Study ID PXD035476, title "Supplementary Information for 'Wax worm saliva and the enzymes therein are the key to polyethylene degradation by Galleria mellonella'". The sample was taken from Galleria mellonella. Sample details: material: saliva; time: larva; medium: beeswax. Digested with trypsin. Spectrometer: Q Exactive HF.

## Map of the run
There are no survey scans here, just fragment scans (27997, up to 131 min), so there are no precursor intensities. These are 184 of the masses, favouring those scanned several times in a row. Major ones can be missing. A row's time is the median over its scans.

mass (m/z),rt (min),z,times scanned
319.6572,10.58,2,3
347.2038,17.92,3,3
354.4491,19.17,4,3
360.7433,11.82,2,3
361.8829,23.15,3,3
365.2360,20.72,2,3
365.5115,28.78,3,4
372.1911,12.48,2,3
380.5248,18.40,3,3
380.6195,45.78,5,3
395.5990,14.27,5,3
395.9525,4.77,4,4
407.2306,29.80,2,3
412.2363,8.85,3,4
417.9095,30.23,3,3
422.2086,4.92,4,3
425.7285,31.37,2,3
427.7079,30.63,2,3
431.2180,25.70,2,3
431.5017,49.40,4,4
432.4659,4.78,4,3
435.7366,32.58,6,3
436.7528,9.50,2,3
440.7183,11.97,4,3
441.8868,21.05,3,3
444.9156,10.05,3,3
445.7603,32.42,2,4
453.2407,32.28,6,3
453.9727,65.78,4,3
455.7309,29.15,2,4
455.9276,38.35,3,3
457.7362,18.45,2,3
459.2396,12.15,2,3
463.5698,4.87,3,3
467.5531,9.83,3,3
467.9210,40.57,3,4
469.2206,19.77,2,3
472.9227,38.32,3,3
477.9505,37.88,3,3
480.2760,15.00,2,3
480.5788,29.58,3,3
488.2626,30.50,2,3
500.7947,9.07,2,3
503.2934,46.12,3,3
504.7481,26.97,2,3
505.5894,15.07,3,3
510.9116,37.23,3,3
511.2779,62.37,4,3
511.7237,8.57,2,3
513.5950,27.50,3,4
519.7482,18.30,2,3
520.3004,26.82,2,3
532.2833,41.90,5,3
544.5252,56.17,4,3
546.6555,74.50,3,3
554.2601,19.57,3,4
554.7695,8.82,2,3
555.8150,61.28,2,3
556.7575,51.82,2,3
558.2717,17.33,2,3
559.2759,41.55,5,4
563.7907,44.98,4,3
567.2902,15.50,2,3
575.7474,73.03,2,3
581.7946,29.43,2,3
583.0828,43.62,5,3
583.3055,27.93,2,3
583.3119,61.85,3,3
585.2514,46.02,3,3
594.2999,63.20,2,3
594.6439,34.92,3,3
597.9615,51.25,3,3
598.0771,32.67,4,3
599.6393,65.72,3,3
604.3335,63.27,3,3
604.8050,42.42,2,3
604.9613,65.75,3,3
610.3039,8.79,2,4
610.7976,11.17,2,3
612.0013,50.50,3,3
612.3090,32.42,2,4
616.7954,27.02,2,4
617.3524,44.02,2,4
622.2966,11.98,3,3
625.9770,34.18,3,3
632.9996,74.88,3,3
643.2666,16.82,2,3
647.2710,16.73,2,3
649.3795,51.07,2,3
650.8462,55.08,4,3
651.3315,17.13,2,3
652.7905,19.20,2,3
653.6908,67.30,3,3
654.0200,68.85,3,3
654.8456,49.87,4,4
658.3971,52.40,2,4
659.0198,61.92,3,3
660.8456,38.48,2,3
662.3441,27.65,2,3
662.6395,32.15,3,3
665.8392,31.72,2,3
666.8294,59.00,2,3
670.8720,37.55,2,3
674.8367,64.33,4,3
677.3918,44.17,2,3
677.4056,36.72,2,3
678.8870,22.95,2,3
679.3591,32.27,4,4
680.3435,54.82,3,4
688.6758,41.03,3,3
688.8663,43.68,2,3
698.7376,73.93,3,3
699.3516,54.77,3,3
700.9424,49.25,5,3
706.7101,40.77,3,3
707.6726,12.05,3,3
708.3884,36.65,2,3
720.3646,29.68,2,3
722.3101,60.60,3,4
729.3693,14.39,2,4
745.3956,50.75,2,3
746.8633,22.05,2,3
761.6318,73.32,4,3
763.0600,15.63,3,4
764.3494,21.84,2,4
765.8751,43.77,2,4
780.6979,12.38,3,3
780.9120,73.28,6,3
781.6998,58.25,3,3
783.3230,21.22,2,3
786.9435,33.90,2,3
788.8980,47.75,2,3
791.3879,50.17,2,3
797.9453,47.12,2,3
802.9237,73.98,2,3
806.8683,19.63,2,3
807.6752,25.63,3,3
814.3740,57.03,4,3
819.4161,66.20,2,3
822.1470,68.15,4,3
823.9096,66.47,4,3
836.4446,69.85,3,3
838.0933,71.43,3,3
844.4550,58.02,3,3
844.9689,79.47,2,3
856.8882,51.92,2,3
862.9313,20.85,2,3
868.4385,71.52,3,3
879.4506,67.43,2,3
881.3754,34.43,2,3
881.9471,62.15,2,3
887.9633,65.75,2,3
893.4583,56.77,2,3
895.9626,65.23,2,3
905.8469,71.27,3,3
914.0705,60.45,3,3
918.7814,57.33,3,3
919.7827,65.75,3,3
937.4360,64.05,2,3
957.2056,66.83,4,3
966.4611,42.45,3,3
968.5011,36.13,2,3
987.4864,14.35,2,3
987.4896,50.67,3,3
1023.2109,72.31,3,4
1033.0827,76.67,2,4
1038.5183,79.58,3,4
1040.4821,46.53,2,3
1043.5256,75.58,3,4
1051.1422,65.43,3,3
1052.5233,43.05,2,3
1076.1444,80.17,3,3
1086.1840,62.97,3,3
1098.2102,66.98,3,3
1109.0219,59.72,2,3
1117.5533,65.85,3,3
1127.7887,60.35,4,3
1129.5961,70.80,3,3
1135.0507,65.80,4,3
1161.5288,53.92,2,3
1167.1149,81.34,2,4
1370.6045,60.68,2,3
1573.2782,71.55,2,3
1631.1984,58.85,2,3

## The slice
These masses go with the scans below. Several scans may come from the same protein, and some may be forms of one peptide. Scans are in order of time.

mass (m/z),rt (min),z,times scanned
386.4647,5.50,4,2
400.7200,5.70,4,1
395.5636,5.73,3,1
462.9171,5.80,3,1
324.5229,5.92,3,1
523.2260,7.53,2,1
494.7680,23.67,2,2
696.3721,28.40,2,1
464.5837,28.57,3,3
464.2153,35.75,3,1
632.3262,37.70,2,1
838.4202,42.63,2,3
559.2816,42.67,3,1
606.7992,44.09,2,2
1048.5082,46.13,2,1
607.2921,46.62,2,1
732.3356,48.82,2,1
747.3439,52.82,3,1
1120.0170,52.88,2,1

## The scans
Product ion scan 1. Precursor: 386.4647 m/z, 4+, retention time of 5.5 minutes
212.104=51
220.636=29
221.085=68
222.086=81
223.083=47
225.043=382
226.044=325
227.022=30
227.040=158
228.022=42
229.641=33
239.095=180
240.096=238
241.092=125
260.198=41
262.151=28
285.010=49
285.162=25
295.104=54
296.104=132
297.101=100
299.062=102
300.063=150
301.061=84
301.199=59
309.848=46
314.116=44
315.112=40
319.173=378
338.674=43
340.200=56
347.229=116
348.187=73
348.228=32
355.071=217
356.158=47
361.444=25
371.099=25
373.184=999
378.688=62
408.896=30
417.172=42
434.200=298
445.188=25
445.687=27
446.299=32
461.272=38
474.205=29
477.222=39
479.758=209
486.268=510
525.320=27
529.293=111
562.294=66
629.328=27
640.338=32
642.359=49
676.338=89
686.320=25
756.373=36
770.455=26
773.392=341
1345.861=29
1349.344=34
Peak identities: 262.15: y2, 319.17: y3, 434.20: y4, 562.29: y5, 676.34: y6, 338.67: y6++, 773.39: y7, 479.76: y9++, 529.29: y10++, 373.18: b3, 486.27: b4, 642.36: b6, 770.46: b7, 408.90: b11+++, 417.17: y4-NH3, 378.69: y7-NH3++, 356.16: b3-NH3, 212.10: int. PN, 340.20: int. KPN
Peptide candidates:
#1 RTDIVGKPNKN(+0.98)GSR 99%
Protein: Lysozyme (P82174)

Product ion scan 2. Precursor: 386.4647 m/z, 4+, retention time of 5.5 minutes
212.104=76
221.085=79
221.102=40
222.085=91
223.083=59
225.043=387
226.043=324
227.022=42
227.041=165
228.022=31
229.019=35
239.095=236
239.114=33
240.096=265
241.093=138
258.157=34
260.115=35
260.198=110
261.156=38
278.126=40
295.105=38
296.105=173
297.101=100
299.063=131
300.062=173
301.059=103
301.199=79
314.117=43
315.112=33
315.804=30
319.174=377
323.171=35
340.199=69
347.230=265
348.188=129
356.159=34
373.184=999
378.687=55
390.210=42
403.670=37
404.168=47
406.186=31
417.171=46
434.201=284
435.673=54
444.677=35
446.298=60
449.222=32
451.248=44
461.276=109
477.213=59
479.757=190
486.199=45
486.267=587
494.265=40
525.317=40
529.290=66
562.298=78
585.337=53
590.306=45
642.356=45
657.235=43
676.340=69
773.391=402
The same precursor as scan 1 and at about the same time. Shared peaks include that scan's b6, y3, y4, y5, y6, y7, y9++ and y10++.
Peak identities: 319.17: y3, 434.20: y4, 562.30: y5, 676.34: y6, 773.39: y7, 451.25: y8++, 479.76: y9++, 529.29: y10++, 258.16: b2, 373.18: b3, 486.27: b4, 585.34: b5, 642.36: b6, 417.17: y4-NH3, 378.69: y7-NH3++, 356.16: b3-NH3, 212.10: int. PN, 340.20: int. KPN
Peptide candidates:
#1 RTDIVGKPNKN(+0.98)GSR 99%
Protein: Lysozyme (P82174)

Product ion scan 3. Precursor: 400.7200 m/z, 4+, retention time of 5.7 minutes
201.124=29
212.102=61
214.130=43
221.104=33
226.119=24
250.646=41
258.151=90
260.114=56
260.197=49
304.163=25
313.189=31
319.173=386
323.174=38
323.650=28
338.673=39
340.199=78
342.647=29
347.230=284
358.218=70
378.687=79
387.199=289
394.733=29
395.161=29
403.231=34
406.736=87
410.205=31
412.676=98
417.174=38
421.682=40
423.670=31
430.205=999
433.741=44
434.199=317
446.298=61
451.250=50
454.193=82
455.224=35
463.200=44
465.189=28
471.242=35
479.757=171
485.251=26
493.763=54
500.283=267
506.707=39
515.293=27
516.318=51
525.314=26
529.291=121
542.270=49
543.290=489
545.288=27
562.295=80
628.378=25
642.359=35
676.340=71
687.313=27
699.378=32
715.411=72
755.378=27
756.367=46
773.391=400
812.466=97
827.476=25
Compared with scan 1, this peptide measures about 57.02 Da heavier. Recurring here: scan 1's y3, y4, y5, y6, y6++, y7, y9++ and y10++. Moved by the same mass: that scan's b3 to 430.21 (b4 here), b4 to 543.29 (b5 here), b6 to 699.38 (b7 here), b7 to 827.48 (b8 here).
Peak identities: 319.17: y3, 434.20: y4, 562.30: y5, 676.34: y6, 338.67: y6++, 226.12: y6+++, 773.39: y7, 387.20: y7++, 451.25: y8++, 479.76: y9++, 529.29: y10++, 214.13: b2, 430.21: b4, 543.29: b5, 642.36: b6, 699.38: b7, 827.48: b8, 417.17: y4-NH3, 755.38: y7-H2O, 756.37: y7-NH3, 378.69: y7-NH3++, 471.24: y9-NH3++, 515.29: a5, 212.10: int. PN, 340.20: int. KPN, 455.22: int. PNKN(+0.98)
Peptide candidates:
#1 GRTDIVGKPNKN(+0.98)GSR 99%
Protein: Lysozyme (P82174)

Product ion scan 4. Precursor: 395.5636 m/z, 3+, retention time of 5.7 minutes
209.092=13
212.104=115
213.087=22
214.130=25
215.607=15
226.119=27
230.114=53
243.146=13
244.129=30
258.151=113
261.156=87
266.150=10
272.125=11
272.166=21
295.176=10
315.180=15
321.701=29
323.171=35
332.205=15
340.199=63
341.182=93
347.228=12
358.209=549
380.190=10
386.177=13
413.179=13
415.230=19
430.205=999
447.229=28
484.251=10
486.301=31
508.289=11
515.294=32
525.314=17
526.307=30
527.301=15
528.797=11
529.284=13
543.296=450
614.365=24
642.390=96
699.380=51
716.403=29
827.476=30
Against scan 3, this peptide measures about 415.18 Da lighter. Shared peaks include scan 3's b2, b4, b5, b7 and b8. Shifted by that mass, divided by the ion's charge: that scan's y6 to 261.16 (y2 here), y7 to 358.21 (y3 here), y9++ to 272.17 (y5++ here), y10++ to 321.70 (y6++ here).
Peak identities: 261.16: y2, 358.21: y3, 486.30: y4, 272.17: y5++, 642.39: y6, 321.70: y6++, 214.13: b2, 315.18: b3, 430.21: b4, 215.61: b4++, 543.30: b5, 699.38: b7, 827.48: b8, 243.15: y2-H2O, 244.13: y2-NH3, 340.20: y3-H2O, 341.18: y3-NH3, 413.18: b4-NH3, 515.29: a5, 212.10: int. PN
Peptide candidates:
#1 GRTDIVGKPNK 99%
Protein: Lysozyme (P82174)

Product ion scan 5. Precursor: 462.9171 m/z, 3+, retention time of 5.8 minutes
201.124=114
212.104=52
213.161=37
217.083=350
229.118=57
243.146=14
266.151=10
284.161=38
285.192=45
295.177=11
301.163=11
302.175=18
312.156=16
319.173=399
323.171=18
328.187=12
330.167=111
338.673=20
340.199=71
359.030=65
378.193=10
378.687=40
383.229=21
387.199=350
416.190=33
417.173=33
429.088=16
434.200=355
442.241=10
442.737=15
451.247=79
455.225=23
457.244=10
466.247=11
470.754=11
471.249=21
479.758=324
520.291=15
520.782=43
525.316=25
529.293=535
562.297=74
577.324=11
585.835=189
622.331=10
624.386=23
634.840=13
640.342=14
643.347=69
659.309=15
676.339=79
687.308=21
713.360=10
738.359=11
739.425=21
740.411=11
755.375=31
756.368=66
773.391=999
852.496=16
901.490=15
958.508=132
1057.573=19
Compared with scan 1, the neutral mass is about 156.10 Da lighter. Shared peaks include scan 1's y3, y4, y5, y6, y6++, y7, y9++ and y10++. Shifted by that mass: scan 1's b3 to 217.08 (b2 here), b4 to 330.17 (b3 here).
Peak identities: 319.17: y3, 434.20: y4, 562.30: y5, 676.34: y6, 338.67: y6++, 773.39: y7, 387.20: y7++, 901.49: y8, 451.25: y8++, 958.51: y9, 479.76: y9++, 1057.57: y10, 529.29: y10++, 585.84: y11++, 643.35: y12++, 217.08: b2, 330.17: b3, 301.16: y3-H2O, 416.19: y4-H2O, 417.17: y4-NH3, 659.31: y6-NH3, 755.38: y7-H2O, 756.37: y7-NH3, 378.19: y7-H2O++, 378.69: y7-NH3++, 442.24: y8-H2O++, 442.74: y8-NH3++, 470.75: y9-H2O++, 471.25: y9-NH3++, 520.29: y10-H2O++, 520.78: y10-NH3++, 577.32: y11-NH3++, 634.84: y12-NH3++, 312.16: b3-H2O, 302.18: a3, 457.24: precursor-NH3+++, 201.12: int. DI-CO, 212.10: int. PN, 213.16: int. IV, 229.12: int. DI, 243.15: int. NK, 285.19: int. VGK, 328.19: int. DIV, 340.20: int. KPN, 455.23: int. PNKN(+0.98)
Peptide candidates:
#1 TDIVGKPNKN(+0.98)GSR 99%
Protein: Lysozyme (P82174)

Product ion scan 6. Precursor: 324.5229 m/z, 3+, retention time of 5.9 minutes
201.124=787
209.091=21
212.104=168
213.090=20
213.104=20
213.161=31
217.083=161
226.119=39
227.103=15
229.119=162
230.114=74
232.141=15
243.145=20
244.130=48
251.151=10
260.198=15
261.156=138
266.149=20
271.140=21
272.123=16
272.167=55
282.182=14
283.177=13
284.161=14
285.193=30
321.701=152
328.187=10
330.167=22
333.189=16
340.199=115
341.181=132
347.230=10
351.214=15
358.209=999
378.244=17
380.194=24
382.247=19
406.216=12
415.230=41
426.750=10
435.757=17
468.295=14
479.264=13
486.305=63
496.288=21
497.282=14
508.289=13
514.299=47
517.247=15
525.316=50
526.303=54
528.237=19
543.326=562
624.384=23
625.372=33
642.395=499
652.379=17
Compared with scan 4, the neutral mass is about 213.12 Da lighter. Recurring here: that scan's y2, y3, y4, y5++, y6 and y6++. Shifted by that mass: scan 4's b4 to 217.08 (b2 here), b5 to 330.17 (b3 here).
Peak identities: 261.16: y2, 358.21: y3, 486.31: y4, 543.33: y5, 272.17: y5++, 642.40: y6, 321.70: y6++, 378.24: y7++, 435.76: y8++, 217.08: b2, 330.17: b3, 243.15: y2-H2O, 244.13: y2-NH3, 340.20: y3-H2O, 341.18: y3-NH3, 468.30: y4-H2O, 526.30: y5-NH3, 625.37: y6-NH3, 426.75: y8-H2O++, 201.12: int. DI-CO, 212.10: int. PN, 213.16: int. IV, 229.12: int. DI, 283.18: int. GKP, 285.19: int. VGK, 328.19: int. DIV, 382.25: int. VGKP
Peptide candidates:
#1 TDIVGKPNK 99%
Protein: Lysozyme (P82174)

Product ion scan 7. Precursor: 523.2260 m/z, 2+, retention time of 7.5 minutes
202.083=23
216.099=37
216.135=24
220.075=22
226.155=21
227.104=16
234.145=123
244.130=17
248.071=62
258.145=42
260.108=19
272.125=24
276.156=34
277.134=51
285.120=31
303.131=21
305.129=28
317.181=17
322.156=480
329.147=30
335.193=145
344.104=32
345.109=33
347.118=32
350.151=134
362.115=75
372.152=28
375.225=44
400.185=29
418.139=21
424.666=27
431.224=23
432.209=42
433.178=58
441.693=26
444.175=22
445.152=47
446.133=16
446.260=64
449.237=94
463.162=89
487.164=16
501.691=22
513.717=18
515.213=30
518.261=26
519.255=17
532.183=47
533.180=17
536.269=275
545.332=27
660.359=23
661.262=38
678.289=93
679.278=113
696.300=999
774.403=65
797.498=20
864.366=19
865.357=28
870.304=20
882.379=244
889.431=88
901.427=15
Peak identities: 234.15: y2, 335.19: y3, 449.24: y4, 536.27: y5, 696.30: y6, 882.38: y7, 441.69: y7++, 350.15: b2, 216.14: y2-H2O, 317.18: y3-H2O, 431.22: y4-H2O, 432.21: y4-NH3, 518.26: y5-H2O, 678.29: y6-H2O, 679.28: y6-NH3, 864.37: y7-H2O, 865.36: y7-NH3, 433.18: y7-NH3++, 322.16: a2, 202.08: int. SN, 216.10: int. NT, 220.08: int. C(+57.02)S-CO, 248.07: int. C(+57.02)S, 285.12: int. SNT-H2O, 303.13: int. SNT, 344.10: int. C(+57.02)SN-H2O, 347.12: int. WC(+57.02), 362.12: int. C(+57.02)SN, 463.16: int. C(+57.02)SNT
Peptide candidates:
#1 YWC(+57.02)SNTSK 99%
Protein: Lysozyme (P82174)

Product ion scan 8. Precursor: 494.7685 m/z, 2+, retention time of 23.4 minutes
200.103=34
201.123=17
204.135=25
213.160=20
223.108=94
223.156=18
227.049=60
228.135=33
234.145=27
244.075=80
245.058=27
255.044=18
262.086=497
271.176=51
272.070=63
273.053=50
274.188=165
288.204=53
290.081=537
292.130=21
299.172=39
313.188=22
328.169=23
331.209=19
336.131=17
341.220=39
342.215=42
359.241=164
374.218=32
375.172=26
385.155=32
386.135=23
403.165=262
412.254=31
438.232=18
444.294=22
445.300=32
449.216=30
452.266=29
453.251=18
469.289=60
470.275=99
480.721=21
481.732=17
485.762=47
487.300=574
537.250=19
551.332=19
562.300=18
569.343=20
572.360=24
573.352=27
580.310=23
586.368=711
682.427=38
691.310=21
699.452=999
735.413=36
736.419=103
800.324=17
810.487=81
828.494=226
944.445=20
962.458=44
Peak identities: 288.20: y2, 359.24: y3, 487.30: y4, 586.37: y5, 699.45: y6, 828.49: y7, 290.08: b2, 403.17: b3, 271.18: y2-NH3, 342.22: y3-NH3, 469.29: y4-H2O, 470.28: y4-NH3, 569.34: y5-NH3, 682.43: y6-NH3, 810.49: y7-H2O, 272.07: b2-H2O, 385.16: b3-H2O, 262.09: a2, 375.17: a3, 485.76: precursor-H2O++, 200.10: int. QA, 213.16: int. LV, 228.14: int. VQ, 299.17: int. VQA, 313.19: int. QAL, 341.22: int. LVQ, 412.25: int. LVQA
Peptide candidates:
#1 C(+57.02)ELVQALR 99%
Protein: Lysozyme (P82174)

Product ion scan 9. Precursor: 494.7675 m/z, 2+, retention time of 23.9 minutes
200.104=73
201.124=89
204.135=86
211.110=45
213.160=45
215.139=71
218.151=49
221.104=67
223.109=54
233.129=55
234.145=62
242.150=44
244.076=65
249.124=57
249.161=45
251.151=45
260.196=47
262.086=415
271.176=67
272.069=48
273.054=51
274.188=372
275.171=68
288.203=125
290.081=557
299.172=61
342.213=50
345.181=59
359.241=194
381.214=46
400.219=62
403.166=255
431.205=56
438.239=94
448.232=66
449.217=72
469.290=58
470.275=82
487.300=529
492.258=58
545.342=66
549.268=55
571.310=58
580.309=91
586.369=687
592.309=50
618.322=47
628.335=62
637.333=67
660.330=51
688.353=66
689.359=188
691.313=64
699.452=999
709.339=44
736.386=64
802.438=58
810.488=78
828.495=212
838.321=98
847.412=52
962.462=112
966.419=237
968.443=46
The same precursor as scan 8. The peaks in common include scan 8's b2, b3, y2, y3, y4, y5, y6 and y7.
Peak identities: 288.20: y2, 359.24: y3, 487.30: y4, 586.37: y5, 699.45: y6, 828.50: y7, 290.08: b2, 403.17: b3, 271.18: y2-NH3, 342.21: y3-NH3, 469.29: y4-H2O, 470.28: y4-NH3, 810.49: y7-H2O, 272.07: b2-H2O, 262.09: a2, 200.10: int. QA, 213.16: int. LV, 299.17: int. VQA
Peptide candidates:
#1 C(+57.02)ELVQALR 99%
Protein: Lysozyme (P82174)

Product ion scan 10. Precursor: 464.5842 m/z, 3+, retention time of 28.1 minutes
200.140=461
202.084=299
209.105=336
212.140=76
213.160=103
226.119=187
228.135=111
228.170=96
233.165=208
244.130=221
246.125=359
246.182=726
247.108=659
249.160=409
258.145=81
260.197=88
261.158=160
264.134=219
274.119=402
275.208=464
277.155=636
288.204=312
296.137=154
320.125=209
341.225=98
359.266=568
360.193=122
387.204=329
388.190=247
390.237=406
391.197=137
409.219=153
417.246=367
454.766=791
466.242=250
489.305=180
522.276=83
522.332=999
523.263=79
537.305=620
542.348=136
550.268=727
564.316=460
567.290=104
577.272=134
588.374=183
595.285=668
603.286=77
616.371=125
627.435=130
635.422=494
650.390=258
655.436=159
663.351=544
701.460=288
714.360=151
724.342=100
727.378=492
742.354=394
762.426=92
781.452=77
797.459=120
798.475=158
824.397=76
Peak identities: 275.21: y2, 390.24: y3, 537.31: y4, 650.39: y5, 797.46: y6, 209.11: b2, 296.14: b3, 409.22: b4, 466.24: b5, 595.29: b6, 742.35: b7, 577.27: b6-H2O, 724.34: b7-H2O, 550.27: b10-H2O++, 567.29: a6, 714.36: a7, 258.15: int. SLG, 391.20: int. FDK
Peptide candidates:
#1 HASLGEFIFDKK 99%
Protein: Ferritin (LOC113510018, A0A6J1W8Q2)

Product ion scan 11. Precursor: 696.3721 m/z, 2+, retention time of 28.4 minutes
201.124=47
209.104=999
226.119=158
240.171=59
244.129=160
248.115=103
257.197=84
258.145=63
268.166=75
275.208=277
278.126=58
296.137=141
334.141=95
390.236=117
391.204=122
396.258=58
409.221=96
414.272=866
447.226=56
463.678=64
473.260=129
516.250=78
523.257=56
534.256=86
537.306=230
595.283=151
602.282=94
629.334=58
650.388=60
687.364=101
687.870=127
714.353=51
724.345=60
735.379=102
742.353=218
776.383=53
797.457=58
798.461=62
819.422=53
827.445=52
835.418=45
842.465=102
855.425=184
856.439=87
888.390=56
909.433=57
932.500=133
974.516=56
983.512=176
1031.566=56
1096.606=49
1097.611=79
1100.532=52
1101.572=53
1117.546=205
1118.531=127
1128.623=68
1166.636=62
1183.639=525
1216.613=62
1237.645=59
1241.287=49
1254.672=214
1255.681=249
The same neutral mass as scan 10, in a different charge state and at about the same time. The peaks in common include scan 10's b4, b6, b7, y2, y3, y4, y5 and y6.
Peak identities: 275.21: y2, 390.24: y3, 537.31: y4, 650.39: y5, 797.46: y6, 983.51: y8, 1096.61: y9, 1183.64: y10, 1254.67: y11, 209.10: b2, 296.14: b3, 409.22: b4, 595.28: b6, 742.35: b7, 257.20: y2-H2O, 1237.65: y11-NH3, 278.13: b3-H2O, 724.35: b7-H2O, 714.35: a7, 687.36: precursor-H2O++, 201.12: int. SL, 244.13: int. DK, 258.15: int. SLG, 334.14: int. GEF, 447.23: int. LGEF, 523.26: int. FIFD, 687.87: precursor-H2O++ 13C, 1255.68: y11 13C
Peptide candidates:
#1 HASLGEFIFDKK 99%
Protein: Ferritin (LOC113510018, A0A6J1W8Q2)

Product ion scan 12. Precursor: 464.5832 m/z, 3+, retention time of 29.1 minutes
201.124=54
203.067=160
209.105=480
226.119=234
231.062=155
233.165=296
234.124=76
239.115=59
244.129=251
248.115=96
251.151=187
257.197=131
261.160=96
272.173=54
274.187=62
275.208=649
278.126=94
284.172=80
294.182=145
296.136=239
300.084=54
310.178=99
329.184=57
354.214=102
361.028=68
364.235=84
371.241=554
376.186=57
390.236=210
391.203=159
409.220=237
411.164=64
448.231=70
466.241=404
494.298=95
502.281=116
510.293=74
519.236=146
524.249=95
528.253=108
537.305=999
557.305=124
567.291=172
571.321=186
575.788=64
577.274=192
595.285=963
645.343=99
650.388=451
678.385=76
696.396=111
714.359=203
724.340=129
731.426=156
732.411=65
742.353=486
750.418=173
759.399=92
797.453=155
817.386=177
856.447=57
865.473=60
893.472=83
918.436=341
Same neutral mass as scan 11, in a different charge state. Shared peaks include scan 11's b4, b6, b7, y2, y3, y4, y5 and y6.
Peak identities: 275.21: y2, 390.24: y3, 537.31: y4, 650.39: y5, 797.45: y6, 209.11: b2, 296.14: b3, 409.22: b4, 466.24: b5, 595.29: b6, 742.35: b7, 257.20: y2-H2O, 278.13: b3-H2O, 448.23: b5-H2O, 577.27: b6-H2O, 724.34: b7-H2O, 567.29: a6, 714.36: a7, 201.12: int. SL, 233.17: int. FI-CO, 244.13: int. DK, 261.16: int. FI, 329.18: int. ASLG, 376.19: int. IFD
Peptide candidates:
#1 HASLGEFIFDKK 99%
Protein: Ferritin (LOC113510018, A0A6J1W8Q2)

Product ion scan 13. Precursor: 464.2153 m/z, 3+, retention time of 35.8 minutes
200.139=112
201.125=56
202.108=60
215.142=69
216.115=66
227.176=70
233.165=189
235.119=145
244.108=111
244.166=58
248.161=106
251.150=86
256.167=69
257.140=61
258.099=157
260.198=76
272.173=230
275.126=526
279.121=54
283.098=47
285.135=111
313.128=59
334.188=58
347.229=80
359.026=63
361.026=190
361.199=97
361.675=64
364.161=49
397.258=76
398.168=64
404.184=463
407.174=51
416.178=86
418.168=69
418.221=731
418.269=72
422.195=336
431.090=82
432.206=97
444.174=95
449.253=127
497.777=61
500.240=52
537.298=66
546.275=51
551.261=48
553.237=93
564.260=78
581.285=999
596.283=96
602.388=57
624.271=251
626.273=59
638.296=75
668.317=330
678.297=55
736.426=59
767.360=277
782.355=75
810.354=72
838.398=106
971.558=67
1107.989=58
Peak identities: 361.20: y2, 418.22: y3, 581.29: y4, 767.36: y5, 838.40: y6, 275.13: b2, 422.20: b3, 553.24: b4, 624.27: b5, 810.35: b6, 564.26: y4-NH3, 404.18: b3-H2O, 782.36: a6, 216.12: int. GW-CO, 244.11: int. GW, 257.14: int. HF-CO, 285.14: int. HF, 407.17: int. WYG, 416.18: int. HFM
Peptide candidates:
#1 HHFMAWYGWR 99%
Protein: a variant or close relative of Lysozyme (P82174)

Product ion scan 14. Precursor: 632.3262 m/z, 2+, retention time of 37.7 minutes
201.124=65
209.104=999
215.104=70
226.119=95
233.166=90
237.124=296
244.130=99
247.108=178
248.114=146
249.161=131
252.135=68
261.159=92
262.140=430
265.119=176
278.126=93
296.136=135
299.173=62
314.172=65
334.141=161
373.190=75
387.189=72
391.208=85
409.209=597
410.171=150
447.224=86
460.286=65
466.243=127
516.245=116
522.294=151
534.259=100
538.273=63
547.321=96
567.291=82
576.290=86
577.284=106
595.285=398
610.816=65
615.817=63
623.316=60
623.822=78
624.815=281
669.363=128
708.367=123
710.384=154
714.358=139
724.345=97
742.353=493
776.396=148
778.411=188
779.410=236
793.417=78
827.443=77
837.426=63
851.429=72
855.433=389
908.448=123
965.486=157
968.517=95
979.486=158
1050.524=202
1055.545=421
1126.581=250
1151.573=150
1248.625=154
Against scan 12, the neutral mass is about 128.09 Da lighter. Shared peaks include that scan's b2, b3, b5, b6 and b7. Shifted by that mass: that scan's y3 to 262.14 (y2 here), y4 to 409.21 (y3 here), y5 to 522.29 (y4 here), y6 to 669.36 (y5 here).
Peak identities: 262.14: y2, 409.21: y3, 522.29: y4, 669.36: y5, 968.52: y8, 1055.55: y9, 1126.58: y10, 209.10: b2, 296.14: b3, 466.24: b5, 595.29: b6, 742.35: b7, 855.43: b8, 244.13: y2-H2O, 278.13: b3-H2O, 391.21: b4-H2O, 724.35: b7-H2O, 837.43: b8-H2O, 567.29: a6, 714.36: a7, 827.44: a8, 623.32: precursor-H2O++, 201.12: int. SL, 233.17: int. FI-CO, 261.16: int. FI, 334.14: int. GEF, 387.19: int. SLGE, 447.22: int. LGEF, 623.82: precursor-H2O++ 13C
Peptide candidates:
#1 HASLGEFIFDK 99%
Protein: Ferritin (LOC113510018, A0A6J1W8Q2)

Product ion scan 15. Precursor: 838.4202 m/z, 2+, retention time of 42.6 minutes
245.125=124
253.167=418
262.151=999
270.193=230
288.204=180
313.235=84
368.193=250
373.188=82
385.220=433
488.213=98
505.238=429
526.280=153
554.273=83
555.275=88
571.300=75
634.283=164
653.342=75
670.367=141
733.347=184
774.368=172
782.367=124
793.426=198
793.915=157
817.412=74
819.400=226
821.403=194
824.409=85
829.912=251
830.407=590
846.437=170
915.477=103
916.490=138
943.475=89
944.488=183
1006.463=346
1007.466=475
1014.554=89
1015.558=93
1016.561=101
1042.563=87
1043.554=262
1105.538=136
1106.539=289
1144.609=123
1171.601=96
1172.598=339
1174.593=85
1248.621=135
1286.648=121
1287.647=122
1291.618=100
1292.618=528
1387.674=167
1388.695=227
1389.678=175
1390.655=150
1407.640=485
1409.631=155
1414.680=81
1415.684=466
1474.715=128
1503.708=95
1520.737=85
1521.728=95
Peak identities: 262.15: y2, 505.24: y4, 634.28: y5, 733.35: y6, 846.44: y7, 1006.46: y8, 1105.54: y9, 1291.62: y10, 270.19: b2, 385.22: b3, 571.30: b4, 670.37: b5, 830.41: b6, 943.48: b7, 1042.56: b8, 1171.60: b9, 1414.68: b11, 245.13: y2-NH3, 373.19: y3-H2O, 488.21: y4-NH3, 253.17: b2-NH3, 368.19: b3-NH3, 554.27: b4-NH3, 653.34: b5-NH3, 1014.55: a8, 829.91: precursor-NH3++, 1015.56: a8 13C, 1016.56: a8 13C2
Peptide candidates:
#1 LRDWVC(+57.02)LVENESR 99%
Protein: Lysozyme (P82174)

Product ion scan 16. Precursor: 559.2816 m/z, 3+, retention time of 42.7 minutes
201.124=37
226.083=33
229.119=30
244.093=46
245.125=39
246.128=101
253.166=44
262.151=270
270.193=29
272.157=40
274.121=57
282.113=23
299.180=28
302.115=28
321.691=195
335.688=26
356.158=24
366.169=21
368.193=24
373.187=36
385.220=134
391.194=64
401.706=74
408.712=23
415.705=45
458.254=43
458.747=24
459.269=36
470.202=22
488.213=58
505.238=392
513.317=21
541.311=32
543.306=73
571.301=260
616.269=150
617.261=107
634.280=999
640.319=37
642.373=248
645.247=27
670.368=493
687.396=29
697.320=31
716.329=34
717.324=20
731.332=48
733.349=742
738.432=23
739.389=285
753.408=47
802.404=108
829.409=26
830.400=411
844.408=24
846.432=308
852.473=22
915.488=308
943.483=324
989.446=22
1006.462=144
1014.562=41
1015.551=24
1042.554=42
Same neutral mass as scan 15, in a different charge state and at about the same time. The peaks in common include scan 15's b7, b8, y2, y4, y5, y6, y7 and y8.
Peak identities: 262.15: y2, 391.19: y3, 505.24: y4, 634.28: y5, 733.35: y6, 846.43: y7, 1006.46: y8, 270.19: b2, 385.22: b3, 571.30: b4, 670.37: b5, 335.69: b5++, 830.40: b6, 415.71: b6++, 943.48: b7, 1042.55: b8, 245.13: y2-NH3, 373.19: y3-H2O, 488.21: y4-NH3, 616.27: y5-H2O, 716.33: y6-NH3, 829.41: y7-NH3, 989.45: y8-NH3, 253.17: b2-NH3, 368.19: b3-NH3, 543.31: a4, 642.37: a5, 802.40: a6, 915.49: a7, 1014.56: a8, 201.12: int. VE-CO, 226.08: int. EN-H2O, 229.12: int. VE, 244.09: int. EN, 246.13: int. C(+57.02)L-CO, 274.12: int. C(+57.02)L, 302.12: int. DW
Peptide candidates:
#1 LRDWVC(+57.02)LVENESR 99%
Protein: Lysozyme (P82174)

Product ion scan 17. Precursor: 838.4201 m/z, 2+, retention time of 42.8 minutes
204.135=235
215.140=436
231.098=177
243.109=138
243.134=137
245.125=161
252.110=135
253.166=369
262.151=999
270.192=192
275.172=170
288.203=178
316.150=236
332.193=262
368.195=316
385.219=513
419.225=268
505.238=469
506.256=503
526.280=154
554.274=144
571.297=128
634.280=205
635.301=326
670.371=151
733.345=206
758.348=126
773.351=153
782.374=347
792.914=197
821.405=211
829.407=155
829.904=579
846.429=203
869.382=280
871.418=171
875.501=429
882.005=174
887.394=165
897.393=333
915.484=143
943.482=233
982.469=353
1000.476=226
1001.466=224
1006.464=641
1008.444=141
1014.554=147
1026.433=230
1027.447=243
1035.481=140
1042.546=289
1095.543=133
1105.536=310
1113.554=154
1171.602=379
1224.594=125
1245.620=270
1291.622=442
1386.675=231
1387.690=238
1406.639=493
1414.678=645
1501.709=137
The same precursor as scan 15 and at about the same time. The peaks in common include scan 15's y2, y4, y5, y6, y7, y8, y9 and y10.
Peak identities: 262.15: y2, 505.24: y4, 634.28: y5, 733.35: y6, 846.43: y7, 1006.46: y8, 1105.54: y9, 1291.62: y10, 1406.64: y11, 270.19: b2, 385.22: b3, 571.30: b4, 670.37: b5, 943.48: b7, 1042.55: b8, 1171.60: b9, 1414.68: b11, 1501.71: b12, 245.13: y2-NH3, 253.17: b2-NH3, 368.20: b3-NH3, 554.27: b4-NH3, 915.48: a7, 1014.55: a8, 1386.68: a11, 829.41: precursor-H2O++, 829.90: precursor-NH3++, 1387.69: a11 13C
Peptide candidates:
#1 LRDWVC(+57.02)LVENESR 99%
Protein: Lysozyme (P82174)

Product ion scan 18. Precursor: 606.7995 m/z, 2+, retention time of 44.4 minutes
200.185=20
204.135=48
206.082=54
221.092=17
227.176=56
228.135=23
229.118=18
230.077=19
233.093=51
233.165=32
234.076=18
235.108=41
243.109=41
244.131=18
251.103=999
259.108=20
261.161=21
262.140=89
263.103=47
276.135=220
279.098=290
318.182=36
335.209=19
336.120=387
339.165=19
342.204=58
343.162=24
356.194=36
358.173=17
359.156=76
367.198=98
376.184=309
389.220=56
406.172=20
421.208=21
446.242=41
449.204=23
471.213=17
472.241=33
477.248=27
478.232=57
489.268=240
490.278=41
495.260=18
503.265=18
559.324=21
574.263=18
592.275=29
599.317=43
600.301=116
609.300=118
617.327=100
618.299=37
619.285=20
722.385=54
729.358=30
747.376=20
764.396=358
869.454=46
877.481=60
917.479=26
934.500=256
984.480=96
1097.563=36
Peak identities: 262.14: y2, 376.18: y3, 489.27: y4, 617.33: y5, 764.40: y6, 877.48: y7, 934.50: y8, 1097.56: y9, 279.10: b2, 336.12: b3, 449.20: b4, 244.13: y2-H2O, 358.17: y3-H2O, 359.16: y3-NH3, 472.24: y4-NH3, 599.32: y5-H2O, 600.30: y5-NH3, 747.38: y6-NH3, 917.48: y8-NH3, 251.10: a2, 421.21: a4, 221.09: int. YG, 228.14: int. IN, 230.08: int. ND, 233.17: int. LF-CO, 261.16: int. LF, 276.14: int. FQ, 318.18: int. GLF, 343.16: int. IND, 356.19: int. QIN, 389.22: int. LFQ, 446.24: int. GLFQ, 503.27: int. FQIN
Peptide candidates:
#1 DYGLFQINDK 99%
Protein: Lysozyme (P82174)

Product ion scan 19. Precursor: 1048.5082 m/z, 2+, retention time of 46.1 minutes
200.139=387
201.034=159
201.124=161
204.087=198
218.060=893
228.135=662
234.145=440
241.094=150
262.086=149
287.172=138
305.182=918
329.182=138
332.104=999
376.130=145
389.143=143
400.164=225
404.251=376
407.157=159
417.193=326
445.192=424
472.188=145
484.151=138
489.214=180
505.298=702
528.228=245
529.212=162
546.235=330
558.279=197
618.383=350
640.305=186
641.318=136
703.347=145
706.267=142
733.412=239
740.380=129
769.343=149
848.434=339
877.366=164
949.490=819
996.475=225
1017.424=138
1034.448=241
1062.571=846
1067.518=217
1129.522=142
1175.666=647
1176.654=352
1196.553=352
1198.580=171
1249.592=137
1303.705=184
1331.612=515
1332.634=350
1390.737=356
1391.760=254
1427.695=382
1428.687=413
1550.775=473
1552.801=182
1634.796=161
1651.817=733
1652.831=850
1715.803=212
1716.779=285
Peak identities: 234.15: y2, 305.18: y3, 404.25: y4, 505.30: y5, 618.38: y6, 733.41: y7, 848.43: y8, 949.49: y9, 1062.57: y10, 1175.67: y11, 1303.71: y12, 1390.74: y13, 1550.78: y14, 1651.82: y15, 218.06: b2, 332.10: b3, 445.19: b4, 546.24: b5, 706.27: b6, 1034.45: b9, 287.17: y3-H2O, 1634.80: y15-NH3, 528.23: b5-H2O, 529.21: b5-NH3, 1017.42: b9-NH3, 1129.52: b10-H2O, 417.19: a4, 200.14: int. NI-CO, 201.12: int. TV, 228.14: int. NI, 262.09: int. TC(+57.02), 329.18: int. NIT, 376.13: int. C(+57.02)SQ, 489.21: int. C(+57.02)NIT, 1652.83: y15 13C
Peptide candidates:
#1 GC(+57.02)NITC(+57.02)SQLLTDDITVASK 99%
Protein: a variant or close relative of Lysozyme (P82174)

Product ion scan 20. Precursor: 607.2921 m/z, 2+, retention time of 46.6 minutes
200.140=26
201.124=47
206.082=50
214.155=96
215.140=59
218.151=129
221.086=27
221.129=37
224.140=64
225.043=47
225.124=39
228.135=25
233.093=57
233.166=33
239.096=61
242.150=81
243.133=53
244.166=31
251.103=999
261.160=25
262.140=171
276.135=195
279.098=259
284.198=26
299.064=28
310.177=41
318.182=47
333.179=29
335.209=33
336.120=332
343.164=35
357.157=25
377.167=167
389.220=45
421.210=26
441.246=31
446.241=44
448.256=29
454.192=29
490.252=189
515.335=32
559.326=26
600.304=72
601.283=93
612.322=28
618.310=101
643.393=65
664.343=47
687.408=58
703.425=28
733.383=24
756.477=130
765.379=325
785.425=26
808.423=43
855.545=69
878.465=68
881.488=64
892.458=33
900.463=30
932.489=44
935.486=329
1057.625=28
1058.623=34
Against scan 18, the neutral mass is about 0.99 Da heavier. The peaks in common include scan 18's b2, b3 and y2. Moved by the same mass: scan 18's y3 to 377.17, y4 to 490.25, y5 to 618.31, y6 to 765.38, y7 to 878.47.
Peak identities: 262.14: y2, 377.17: y3, 490.25: y4, 618.31: y5, 765.38: y6, 878.47: y7, 935.49: y8, 279.10: b2, 336.12: b3, 600.30: y5-H2O, 601.28: y5-NH3, 251.10: a2, 214.16: int. QI-CO, 233.17: int. LF-CO, 242.15: int. QI, 261.16: int. LF, 276.14: int. FQ, 318.18: int. GLF, 389.22: int. LFQ, 446.24: int. GLFQ
Peptide candidates:
#1 DYGLFQIN(+0.98)DK 99%
Protein: Lysozyme (P82174)

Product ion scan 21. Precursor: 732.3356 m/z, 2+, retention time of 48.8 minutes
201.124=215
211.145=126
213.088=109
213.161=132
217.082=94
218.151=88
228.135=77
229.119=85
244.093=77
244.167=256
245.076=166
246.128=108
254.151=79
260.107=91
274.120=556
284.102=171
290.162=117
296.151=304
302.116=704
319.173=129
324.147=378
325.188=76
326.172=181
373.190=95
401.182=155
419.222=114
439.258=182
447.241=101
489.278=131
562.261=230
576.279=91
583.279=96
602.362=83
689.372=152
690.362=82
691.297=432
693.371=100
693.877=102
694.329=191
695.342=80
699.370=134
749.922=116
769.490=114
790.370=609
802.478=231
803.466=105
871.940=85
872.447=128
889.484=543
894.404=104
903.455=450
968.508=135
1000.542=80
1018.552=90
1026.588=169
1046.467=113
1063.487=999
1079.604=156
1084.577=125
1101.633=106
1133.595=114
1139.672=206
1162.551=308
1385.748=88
Peak identities: 319.17: y3, 562.26: y5, 691.30: y6, 790.37: y7, 903.46: y8, 1063.49: y9, 1162.55: y10, 302.12: b2, 401.18: b3, 1046.47: y9-NH3, 284.10: b2-H2O, 274.12: a2, 373.19: a3, 201.12: int. VE-CO, 213.16: int. LV, 217.08: int. ES, 229.12: int. VE, 244.09: int. EN, 260.11: int. VC(+57.02)
Peptide candidates:
#1 DWVC(+57.02)LVENESGR 99%
Protein: a variant or close relative of Lysozyme (P82174)

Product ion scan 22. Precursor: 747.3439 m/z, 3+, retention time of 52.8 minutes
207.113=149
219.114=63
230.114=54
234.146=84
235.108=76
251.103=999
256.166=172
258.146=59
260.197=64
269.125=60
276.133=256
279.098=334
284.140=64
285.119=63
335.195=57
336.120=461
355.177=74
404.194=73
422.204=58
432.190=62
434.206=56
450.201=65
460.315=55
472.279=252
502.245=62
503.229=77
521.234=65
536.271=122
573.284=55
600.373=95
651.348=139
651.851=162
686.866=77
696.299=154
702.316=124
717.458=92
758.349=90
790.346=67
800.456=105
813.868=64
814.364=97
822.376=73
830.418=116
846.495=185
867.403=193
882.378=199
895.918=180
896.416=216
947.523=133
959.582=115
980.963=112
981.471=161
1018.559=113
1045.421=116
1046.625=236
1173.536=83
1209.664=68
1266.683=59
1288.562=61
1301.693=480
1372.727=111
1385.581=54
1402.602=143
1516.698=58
Peak identities: 234.15: y2, 335.20: y3, 536.27: y5, 696.30: y6, 882.38: y7, 1173.54: y9, 1288.56: y10, 1402.60: y11, 758.35: y12++, 822.38: y13++, 895.92: y14++, 980.96: y16++, 279.10: b2, 336.12: b3, 1385.58: y11-NH3, 813.87: y13-NH3++, 251.10: a2, 521.23: int. NDKY, 814.36: y13-NH3++ 13C, 896.42: y14++ 13C, 981.47: y16++ 13C
Peptide candidates:
#1 DYGLFQINDKYWC(+57.02)SNTSK with an M+1 precursor 99%
Protein: Lysozyme (P82174)

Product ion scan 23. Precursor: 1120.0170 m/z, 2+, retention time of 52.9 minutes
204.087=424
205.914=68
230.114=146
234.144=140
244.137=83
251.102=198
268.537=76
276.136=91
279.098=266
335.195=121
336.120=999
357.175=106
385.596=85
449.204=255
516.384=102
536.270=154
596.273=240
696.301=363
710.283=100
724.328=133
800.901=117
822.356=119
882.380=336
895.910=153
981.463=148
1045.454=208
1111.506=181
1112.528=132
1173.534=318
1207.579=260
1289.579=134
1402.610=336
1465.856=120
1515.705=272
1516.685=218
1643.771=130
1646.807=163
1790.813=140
Relative to scan 18, the neutral mass is about 1026.43 Da heavier. Recurring here: scan 18's b2, b3 and b4. Shifted by that mass: that scan's y3 to 1402.61 (y11 here), y4 to 1515.71 (y12 here), y5 to 1643.77 (y13 here).
Peak identities: 234.14: y2, 335.20: y3, 536.27: y5, 696.30: y6, 882.38: y7, 1045.45: y8, 1173.53: y9, 1402.61: y11, 1515.71: y12, 1643.77: y13, 279.10: b2, 336.12: b3, 449.20: b4, 596.27: b5, 724.33: b6, 1790.81: b14, 895.91: b14++, 251.10: a2, 1111.51: precursor-NH3++, 276.14: int. FQ
Peptide candidates:
#1 DYGLFQINDKYWC(+57.02)SNTSK 99%
Protein: Lysozyme (P82174)

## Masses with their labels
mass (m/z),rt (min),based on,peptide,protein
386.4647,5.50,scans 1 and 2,RTDIVGKPNKN(+0.98)GSR,Lysozyme (P82174)
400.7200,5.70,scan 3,GRTDIVGKPNKN(+0.98)GSR,Lysozyme (P82174)
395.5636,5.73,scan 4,GRTDIVGKPNK,Lysozyme (P82174)
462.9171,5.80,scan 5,TDIVGKPNKN(+0.98)GSR,Lysozyme (P82174)
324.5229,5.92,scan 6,TDIVGKPNK,Lysozyme (P82174)
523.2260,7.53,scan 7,YWC(+57.02)SNTSK,Lysozyme (P82174)
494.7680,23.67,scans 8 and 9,C(+57.02)ELVQALR,Lysozyme (P82174)
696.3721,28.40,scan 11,HASLGEFIFDKK,Ferritin (A0A6J1W8Q2)
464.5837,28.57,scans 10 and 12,HASLGEFIFDKK,Ferritin (A0A6J1W8Q2)
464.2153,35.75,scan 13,HHFMAWYGWR,a variant or close relative of Lysozyme (P82174)
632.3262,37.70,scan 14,HASLGEFIFDK,Ferritin (A0A6J1W8Q2)
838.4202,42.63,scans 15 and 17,LRDWVC(+57.02)LVENESR,Lysozyme (P82174)
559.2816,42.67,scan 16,LRDWVC(+57.02)LVENESR,Lysozyme (P82174)
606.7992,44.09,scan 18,DYGLFQINDK,Lysozyme (P82174)
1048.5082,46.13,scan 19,GC(+57.02)NITC(+57.02)SQLLTDDITVASK,a variant or close relative of Lysozyme (P82174)
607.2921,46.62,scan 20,DYGLFQIN(+0.98)DK,Lysozyme (P82174)
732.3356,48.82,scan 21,DWVC(+57.02)LVENESGR,a variant or close relative of Lysozyme (P82174)
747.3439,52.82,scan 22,DYGLFQINDKYWC(+57.02)SNTSK with an M+1 precursor,Lysozyme (P82174)
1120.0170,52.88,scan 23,DYGLFQINDKYWC(+57.02)SNTSK,Lysozyme (P82174)

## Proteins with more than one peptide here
- Scans 1, 2, 3, 4, 5, 6, 7, 8, 9, 13, 15, 16, 17, 18, 19, 20, 21, 22 and 23: 13 peptides of Lysozyme (P82174) or of its close relatives.
- Scans 10, 11, 12 and 14: 2 peptides of Ferritin (LOC113510018, A0A6J1W8Q2). These scans cover residues 194-205 of its 211 residues.